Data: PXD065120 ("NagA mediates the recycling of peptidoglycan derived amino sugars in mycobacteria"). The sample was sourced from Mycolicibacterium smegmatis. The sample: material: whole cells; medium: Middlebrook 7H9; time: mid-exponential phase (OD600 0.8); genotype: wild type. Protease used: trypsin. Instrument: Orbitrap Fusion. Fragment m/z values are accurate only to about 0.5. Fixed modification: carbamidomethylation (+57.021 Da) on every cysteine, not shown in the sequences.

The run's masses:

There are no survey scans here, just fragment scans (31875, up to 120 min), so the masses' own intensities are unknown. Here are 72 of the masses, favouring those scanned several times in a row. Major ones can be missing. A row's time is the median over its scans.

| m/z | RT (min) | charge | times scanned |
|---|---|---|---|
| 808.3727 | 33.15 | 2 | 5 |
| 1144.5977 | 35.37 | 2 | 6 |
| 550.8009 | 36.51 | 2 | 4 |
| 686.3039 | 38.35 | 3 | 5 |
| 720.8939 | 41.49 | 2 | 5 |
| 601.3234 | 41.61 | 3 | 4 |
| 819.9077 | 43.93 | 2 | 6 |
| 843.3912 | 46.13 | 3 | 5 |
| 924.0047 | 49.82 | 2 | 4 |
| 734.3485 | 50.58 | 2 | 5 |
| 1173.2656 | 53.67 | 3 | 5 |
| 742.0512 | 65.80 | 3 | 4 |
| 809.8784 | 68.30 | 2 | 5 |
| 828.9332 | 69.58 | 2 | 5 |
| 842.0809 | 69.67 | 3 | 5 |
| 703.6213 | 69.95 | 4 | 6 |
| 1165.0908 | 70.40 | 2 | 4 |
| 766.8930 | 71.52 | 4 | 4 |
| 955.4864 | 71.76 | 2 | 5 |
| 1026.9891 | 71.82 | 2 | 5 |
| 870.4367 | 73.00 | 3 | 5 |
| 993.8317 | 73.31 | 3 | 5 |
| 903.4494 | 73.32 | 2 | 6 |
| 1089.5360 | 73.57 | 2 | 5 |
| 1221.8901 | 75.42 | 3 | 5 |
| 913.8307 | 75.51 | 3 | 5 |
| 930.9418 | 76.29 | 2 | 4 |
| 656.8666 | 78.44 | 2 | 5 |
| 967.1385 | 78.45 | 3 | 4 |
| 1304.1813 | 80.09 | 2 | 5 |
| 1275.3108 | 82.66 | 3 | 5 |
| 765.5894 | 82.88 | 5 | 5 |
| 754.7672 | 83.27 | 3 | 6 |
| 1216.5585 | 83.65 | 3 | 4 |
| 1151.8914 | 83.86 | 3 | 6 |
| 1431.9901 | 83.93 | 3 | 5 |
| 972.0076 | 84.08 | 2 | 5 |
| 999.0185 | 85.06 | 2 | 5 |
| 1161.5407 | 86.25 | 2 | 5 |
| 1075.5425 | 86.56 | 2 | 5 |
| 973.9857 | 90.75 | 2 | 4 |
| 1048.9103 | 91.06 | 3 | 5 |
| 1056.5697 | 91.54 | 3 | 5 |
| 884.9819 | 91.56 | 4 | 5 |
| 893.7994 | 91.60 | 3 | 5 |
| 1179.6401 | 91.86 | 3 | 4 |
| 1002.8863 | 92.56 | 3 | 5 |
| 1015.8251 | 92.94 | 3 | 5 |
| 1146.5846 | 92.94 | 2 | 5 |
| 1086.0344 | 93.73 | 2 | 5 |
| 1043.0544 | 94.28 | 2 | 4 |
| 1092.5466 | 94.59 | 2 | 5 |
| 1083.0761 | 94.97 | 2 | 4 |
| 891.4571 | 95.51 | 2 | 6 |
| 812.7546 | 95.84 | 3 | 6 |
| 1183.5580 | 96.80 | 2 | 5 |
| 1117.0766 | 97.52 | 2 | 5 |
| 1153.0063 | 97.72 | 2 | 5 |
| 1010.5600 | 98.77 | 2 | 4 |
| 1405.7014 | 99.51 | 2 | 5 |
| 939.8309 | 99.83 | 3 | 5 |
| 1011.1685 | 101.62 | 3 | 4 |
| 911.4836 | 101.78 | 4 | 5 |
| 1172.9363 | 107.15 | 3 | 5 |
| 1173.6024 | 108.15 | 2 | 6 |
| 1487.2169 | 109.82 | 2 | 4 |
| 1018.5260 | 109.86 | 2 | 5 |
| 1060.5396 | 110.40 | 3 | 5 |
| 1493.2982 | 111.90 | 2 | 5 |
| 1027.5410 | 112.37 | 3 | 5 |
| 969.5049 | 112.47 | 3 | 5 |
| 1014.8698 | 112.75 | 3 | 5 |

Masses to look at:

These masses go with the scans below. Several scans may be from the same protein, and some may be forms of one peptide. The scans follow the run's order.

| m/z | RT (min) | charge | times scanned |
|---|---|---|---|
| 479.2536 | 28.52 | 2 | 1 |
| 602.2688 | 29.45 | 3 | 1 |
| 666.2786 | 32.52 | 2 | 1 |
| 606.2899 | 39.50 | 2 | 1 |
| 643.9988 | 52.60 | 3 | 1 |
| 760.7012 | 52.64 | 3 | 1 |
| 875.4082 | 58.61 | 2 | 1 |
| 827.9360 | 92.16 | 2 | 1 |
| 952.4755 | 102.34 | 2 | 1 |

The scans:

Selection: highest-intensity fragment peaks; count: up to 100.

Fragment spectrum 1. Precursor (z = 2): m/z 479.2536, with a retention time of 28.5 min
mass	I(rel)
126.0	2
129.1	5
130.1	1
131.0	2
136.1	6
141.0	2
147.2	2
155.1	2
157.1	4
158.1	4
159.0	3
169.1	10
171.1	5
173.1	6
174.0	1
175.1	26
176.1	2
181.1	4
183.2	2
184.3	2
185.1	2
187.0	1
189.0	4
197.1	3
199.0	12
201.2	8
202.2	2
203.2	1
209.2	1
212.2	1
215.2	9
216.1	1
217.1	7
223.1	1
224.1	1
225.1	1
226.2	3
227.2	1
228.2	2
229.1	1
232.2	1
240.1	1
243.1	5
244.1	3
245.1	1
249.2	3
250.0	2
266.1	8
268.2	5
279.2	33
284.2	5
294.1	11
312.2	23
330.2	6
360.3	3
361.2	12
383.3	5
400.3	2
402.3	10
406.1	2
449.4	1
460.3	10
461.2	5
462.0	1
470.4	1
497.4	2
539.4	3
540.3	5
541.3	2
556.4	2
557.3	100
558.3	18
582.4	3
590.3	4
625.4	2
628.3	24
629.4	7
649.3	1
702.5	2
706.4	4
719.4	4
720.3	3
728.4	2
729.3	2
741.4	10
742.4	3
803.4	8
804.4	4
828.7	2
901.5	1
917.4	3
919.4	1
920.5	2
Assignment: ESLAPVADR, near certain, 99%
Peak identities:
  157.1 y1-H2O+
  175.1 y1+
  189.0 a2+
  199.0 b2-H2O+
  217.1 b2+
  279.2 y5++
  312.2 b3-H2O+
  330.2 b3+
  361.2 y3+
  383.3 b4-H2O+
  460.3 y4+
  540.3 y5-NH3+
  541.3 y5-NH3+ 13C
  557.3 y5+
  558.3 y5+ 13C
  628.3 y6+
  629.4 y6+ 13C
  741.4 y7+
  742.4 y7+ 13C

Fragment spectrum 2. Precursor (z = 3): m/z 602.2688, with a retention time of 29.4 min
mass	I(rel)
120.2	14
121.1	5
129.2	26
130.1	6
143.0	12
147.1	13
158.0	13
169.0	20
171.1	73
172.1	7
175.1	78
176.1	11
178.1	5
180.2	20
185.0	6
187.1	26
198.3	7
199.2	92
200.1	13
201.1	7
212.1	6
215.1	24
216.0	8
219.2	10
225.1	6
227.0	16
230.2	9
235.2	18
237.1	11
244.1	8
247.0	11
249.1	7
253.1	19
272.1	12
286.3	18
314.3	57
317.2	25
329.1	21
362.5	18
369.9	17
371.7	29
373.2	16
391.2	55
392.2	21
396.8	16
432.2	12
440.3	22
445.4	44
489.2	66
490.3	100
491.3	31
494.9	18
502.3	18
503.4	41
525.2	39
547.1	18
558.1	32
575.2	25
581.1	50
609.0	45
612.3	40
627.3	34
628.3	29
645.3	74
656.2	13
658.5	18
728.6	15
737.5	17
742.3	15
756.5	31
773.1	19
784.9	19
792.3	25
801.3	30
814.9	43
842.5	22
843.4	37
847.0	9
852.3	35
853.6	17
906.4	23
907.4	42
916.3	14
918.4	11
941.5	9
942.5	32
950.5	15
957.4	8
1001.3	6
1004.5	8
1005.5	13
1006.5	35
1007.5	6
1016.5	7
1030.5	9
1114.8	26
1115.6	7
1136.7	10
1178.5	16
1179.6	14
Assignment: LM[Oxidation]GRDPDDFDHVTDR, near certain, 99%
Peak identities:
  120.2 imm. F
  158.0 y1-NH3+
  175.1 y1+
  272.1 y2-H2O+
  314.3 y5++
  371.7 y6++
  373.2 y3-H2O+
  391.2 y3+
  445.4 y7++
  490.3 y4+
  491.3 y4+ 13C
  609.0 y10++
  627.3 y5+
  658.5 b11++
  742.3 y6+
  773.1 y13++
  801.3 b7+
  916.3 b8+
  1004.5 y8+
  1178.5 b10+
  1179.6 b10+ 13C

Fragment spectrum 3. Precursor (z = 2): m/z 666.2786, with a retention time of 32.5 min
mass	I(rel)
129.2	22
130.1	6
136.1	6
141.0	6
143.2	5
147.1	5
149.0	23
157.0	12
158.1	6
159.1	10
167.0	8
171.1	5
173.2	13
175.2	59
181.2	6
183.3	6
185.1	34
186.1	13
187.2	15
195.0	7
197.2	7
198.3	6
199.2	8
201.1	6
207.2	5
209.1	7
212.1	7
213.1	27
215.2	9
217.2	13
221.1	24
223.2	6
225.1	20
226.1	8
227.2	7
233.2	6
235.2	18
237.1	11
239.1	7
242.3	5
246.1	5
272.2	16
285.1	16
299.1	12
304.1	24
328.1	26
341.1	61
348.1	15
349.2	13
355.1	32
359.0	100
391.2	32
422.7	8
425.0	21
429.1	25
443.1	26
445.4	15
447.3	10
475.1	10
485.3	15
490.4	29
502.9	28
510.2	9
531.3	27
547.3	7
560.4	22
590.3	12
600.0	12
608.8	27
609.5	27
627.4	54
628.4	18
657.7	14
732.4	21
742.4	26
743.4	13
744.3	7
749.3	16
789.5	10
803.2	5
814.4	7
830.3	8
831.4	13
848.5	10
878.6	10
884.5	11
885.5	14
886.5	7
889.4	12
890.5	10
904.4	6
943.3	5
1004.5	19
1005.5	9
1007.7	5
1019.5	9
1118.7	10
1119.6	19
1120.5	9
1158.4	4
Relative to scan 2, this peptide measures about 473.24 Da lighter. The peaks in common include that scan's y1+, y3+, y4+, y5+, y6+, y7++, y8+ and y10++. Shifted by that mass: that scan's b7+ to 328.1 (b3+ here), b8+ to 443.1 (b4+ here).
Assignment: DPDDFDHVTDR, near certain, 99%
Peak identities:
  175.2 y1+
  185.1 a2+
  195.0 b2-H2O+
  213.1 b2+
  272.2 y2-H2O+
  328.1 b3+
  391.2 y3+
  443.1 b4+
  445.4 y7++
  490.4 y4+
  502.9 y8++
  560.4 y9++
  590.3 b5+
  608.8 y10++
  627.4 y5+
  628.4 y5+ 13C
  742.4 y6+
  743.4 y6+ 13C
  814.4 a7+
  889.4 y7+
  1004.5 y8+
  1005.5 y8+ 13C
  1119.6 y9+
  1120.5 y9+ 13C

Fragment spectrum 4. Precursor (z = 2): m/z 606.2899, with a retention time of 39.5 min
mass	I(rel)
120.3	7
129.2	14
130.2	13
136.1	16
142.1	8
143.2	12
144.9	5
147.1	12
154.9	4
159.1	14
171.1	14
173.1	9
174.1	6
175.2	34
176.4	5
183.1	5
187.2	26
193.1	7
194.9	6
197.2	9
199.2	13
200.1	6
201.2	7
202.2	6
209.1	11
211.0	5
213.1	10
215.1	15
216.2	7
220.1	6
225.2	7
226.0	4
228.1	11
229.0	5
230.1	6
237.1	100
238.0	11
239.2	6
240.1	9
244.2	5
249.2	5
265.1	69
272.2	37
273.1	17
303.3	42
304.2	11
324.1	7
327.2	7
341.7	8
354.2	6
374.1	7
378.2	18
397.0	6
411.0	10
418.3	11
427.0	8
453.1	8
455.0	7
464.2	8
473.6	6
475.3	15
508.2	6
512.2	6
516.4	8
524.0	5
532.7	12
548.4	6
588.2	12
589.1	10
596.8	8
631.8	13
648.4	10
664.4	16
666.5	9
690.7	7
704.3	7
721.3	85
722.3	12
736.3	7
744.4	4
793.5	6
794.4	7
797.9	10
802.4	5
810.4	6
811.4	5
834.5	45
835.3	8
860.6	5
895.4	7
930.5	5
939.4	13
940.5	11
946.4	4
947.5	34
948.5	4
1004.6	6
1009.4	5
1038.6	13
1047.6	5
Assignment: TYLIGAECER, near certain, 99%
Peak identities:
  136.1 imm. Y
  175.2 y1+
  237.1 a2+
  265.1 b2+
  304.2 y2+
  378.2 b3+
  464.2 y3+
  548.4 b5+
  664.4 y5+
  704.3 y6-NH3+
  721.3 y6+
  722.3 y6+ 13C
  834.5 y7+
  835.3 y7+ 13C
  930.5 y8-NH3+
  947.5 y8+
  948.5 y8+ 13C

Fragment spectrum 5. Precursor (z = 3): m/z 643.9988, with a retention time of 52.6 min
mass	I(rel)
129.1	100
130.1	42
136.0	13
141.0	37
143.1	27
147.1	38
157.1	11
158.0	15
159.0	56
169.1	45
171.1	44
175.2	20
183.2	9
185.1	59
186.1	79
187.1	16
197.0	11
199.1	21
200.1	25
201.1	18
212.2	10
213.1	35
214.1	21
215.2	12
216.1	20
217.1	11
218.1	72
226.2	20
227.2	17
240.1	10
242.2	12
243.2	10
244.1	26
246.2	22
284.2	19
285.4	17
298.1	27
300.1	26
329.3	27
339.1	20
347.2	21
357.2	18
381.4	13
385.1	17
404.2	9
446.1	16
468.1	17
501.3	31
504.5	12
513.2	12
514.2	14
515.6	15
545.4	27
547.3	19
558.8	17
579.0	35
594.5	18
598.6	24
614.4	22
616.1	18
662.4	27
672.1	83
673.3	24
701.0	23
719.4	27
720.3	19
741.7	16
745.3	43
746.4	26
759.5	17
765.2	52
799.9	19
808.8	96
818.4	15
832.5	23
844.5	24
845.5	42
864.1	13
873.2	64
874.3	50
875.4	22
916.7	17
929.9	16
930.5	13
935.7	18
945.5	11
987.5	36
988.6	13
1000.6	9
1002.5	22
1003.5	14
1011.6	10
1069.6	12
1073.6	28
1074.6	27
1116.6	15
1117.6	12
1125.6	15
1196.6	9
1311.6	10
Assignment: ANESWWRPLKDTVEAK, near certain, 99%
Peak identities:
  129.1 y1-H2O+
  147.1 y1+
  158.0 a2+ or b3++
  159.0 imm. W
  186.1 b2+
  200.1 y2-H2O+
  218.1 y2+
  298.1 b3-NH3+
  347.2 y3+
  385.1 b4-NH3+
  446.1 y4+
  501.3 y9++
  514.2 b8++
  547.3 y5+
  579.0 y10++
  662.4 y6+
  672.1 y11++
  765.2 y12++
  808.8 y13++
  873.2 y14++
  929.9 y15++
  930.5 b7+
  1000.6 y9+

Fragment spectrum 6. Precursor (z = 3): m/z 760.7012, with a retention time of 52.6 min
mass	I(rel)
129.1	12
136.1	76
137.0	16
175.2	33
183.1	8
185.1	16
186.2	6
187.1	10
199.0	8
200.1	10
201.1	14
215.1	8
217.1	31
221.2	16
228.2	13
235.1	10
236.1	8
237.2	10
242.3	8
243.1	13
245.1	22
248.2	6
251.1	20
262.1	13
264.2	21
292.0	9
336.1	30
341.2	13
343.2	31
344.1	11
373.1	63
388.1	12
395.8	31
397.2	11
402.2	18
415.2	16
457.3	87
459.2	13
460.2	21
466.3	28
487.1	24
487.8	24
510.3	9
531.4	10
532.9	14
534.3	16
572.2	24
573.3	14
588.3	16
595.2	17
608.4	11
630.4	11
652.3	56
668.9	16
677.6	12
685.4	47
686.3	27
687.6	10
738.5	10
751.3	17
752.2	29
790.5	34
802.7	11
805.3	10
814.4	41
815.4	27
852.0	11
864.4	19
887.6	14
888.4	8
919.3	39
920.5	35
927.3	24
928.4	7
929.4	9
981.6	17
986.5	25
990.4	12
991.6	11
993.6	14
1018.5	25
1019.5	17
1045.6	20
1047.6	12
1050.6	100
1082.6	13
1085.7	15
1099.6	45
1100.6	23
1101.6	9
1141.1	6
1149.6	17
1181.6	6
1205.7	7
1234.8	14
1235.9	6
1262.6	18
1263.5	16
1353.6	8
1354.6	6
Assignment: LHHVSTDEVYGDLELDNPAR, near certain, 99%
Peak identities:
  136.1 imm. Y
  175.2 y1+
  228.2 y2-H2O+
  251.1 b2+
  343.2 y3+
  395.8 b7++
  457.3 y4+
  460.2 b8++
  572.2 y5+
  677.6 b12++ or y18+++
  685.4 y6+
  686.3 y6+ 13C
  790.5 b7+
  814.4 y7+
  815.4 y7+ 13C
  919.3 b8+
  1018.5 b9+
  1019.5 b9+ 13C
  1082.6 y10-NH3+
  1099.6 y10+
  1100.6 y10+ 13C
  1181.6 b10+
  1262.6 y11+
  1263.5 y11+ 13C
  1353.6 b12+
  1354.6 b12+ 13C

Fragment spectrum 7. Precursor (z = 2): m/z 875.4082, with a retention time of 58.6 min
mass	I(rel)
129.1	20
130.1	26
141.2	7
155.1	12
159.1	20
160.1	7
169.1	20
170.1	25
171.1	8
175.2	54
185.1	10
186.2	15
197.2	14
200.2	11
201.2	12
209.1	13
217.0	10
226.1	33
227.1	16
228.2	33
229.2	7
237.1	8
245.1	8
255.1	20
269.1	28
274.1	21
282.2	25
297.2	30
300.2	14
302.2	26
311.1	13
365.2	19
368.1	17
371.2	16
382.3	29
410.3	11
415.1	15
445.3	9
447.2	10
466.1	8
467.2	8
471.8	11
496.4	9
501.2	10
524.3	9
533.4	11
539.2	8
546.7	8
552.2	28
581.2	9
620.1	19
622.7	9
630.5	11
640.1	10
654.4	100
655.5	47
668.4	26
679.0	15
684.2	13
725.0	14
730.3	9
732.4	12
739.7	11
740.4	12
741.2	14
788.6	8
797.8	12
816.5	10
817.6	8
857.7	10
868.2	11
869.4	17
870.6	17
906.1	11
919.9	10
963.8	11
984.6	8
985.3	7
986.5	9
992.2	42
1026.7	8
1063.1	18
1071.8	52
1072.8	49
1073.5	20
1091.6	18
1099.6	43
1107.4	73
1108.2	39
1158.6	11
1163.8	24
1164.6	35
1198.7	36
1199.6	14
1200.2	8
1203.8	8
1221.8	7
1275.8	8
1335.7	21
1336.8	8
Assignment: DWIHVDDHNSAVWR, very likely, 90%
Peak identities:
  159.1 imm. W
  175.2 y1+
  274.1 a2+
  302.2 b2+
  415.1 b3+
  524.3 a4+
  552.2 b4+
  668.4 y11++
  725.0 y12++
  732.4 y6+
  788.6 b13++
  869.4 y7+
  984.6 y8+
  1099.6 y9+
  1198.7 y10+
  1199.6 y10+ 13C
  1335.7 y11+
  1336.8 y11+ 13C

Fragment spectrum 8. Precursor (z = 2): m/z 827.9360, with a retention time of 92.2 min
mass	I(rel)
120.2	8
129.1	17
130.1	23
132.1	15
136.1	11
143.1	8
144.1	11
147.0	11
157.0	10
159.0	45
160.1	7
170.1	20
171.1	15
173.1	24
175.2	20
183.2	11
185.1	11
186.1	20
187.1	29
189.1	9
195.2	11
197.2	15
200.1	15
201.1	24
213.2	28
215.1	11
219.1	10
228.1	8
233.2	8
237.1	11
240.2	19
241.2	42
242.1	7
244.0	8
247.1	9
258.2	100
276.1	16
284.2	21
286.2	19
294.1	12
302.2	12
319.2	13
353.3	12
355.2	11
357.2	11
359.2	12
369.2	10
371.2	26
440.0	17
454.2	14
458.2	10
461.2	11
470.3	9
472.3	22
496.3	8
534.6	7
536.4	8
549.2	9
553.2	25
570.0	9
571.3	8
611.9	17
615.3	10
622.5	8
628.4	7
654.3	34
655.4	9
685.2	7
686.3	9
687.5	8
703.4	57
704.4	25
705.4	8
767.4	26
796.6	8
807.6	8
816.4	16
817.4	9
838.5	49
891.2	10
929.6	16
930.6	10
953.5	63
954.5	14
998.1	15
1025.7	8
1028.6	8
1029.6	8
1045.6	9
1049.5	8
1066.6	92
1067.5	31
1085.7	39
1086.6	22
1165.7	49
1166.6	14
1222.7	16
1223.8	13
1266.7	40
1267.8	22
Assignment: TSSITVLDALTYAGSR, near certain, 99%
Peak identities:
  136.1 imm. Y
  175.2 y1+
  189.1 b2+
  258.2 b3-H2O+
  276.1 b3+
  302.2 y3-NH3+
  319.2 y3+
  371.2 b4-H2O+
  472.3 b5-H2O+
  553.2 y5+
  571.3 b6-H2O+
  654.3 y6+
  655.4 y6+ 13C
  767.4 y7+
  838.5 y8+
  953.5 y9+
  954.5 y9+ 13C
  1049.5 y10-NH3+
  1066.6 y10+
  1067.5 y10+ 13C
  1165.7 y11+
  1166.6 y11+ 13C
  1266.7 y12+
  1267.8 y12+ 13C

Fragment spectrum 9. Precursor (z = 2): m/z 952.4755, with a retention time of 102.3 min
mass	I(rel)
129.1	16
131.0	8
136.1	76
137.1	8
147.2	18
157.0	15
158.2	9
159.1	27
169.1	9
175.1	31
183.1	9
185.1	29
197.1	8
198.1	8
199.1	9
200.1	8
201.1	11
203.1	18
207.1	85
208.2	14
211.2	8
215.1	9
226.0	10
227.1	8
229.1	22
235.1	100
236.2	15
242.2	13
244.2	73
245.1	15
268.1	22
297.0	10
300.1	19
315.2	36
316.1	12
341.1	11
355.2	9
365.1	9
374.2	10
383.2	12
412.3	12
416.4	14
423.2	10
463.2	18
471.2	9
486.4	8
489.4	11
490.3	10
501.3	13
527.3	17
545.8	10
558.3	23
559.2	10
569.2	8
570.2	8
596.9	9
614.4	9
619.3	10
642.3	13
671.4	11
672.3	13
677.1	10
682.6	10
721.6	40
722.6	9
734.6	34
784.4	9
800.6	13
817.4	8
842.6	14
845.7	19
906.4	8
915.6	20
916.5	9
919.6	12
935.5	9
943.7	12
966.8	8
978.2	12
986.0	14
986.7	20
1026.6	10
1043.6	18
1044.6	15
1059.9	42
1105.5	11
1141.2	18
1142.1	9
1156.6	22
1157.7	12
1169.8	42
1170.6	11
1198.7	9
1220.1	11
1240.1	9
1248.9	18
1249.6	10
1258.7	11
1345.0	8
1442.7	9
Assignment: YAIDPSTLQDELGWAPK, near certain, 99%
Peak identities:
  129.1 y1-H2O+
  147.2 y1+
  159.1 imm. W
  207.1 a2+
  235.1 b2+
  244.2 y2+
  315.2 y3+
  463.2 b4+
  501.3 y4+
  558.3 y5+
  559.2 y5+ 13C
  619.3 a6+
  671.4 y6+
  721.6 y13++
  800.6 y7+
  943.7 precursor-H2O++
  1026.6 y9-NH3+
  1043.6 y9+
  1156.6 y10+
  1157.7 y10+ 13C

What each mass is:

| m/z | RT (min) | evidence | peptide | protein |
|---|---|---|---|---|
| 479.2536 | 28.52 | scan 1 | ESLAPVADR | rmlB |
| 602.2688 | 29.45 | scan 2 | LM[Oxidation]GRDPDDFDHVTDR | rmlB |
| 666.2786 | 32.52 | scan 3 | DPDDFDHVTDR | rmlB |
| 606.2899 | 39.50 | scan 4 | TYLIGAECER | rmlB |
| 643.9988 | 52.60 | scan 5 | ANESWWRPLKDTVEAK | rmlB |
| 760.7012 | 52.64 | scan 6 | LHHVSTDEVYGDLELDNPAR | rmlB |
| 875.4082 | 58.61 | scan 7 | DWIHVDDHNSAVWR | rmlB |
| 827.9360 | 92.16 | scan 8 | TSSITVLDALTYAGSR | rmlB |
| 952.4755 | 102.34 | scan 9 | YAIDPSTLQDELGWAPK | rmlB |

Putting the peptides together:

- Scans 1, 2, 3, 4, 5, 6, 7, 8 and 9: 9 peptides of dTDP-glucose 4,6-dehydratase (rmlB, A0QSK6). These scans cover residues 26-50, 115-134, 212-225, 235-244, 256-270, 277-293 and 310-325 of its 331 residues.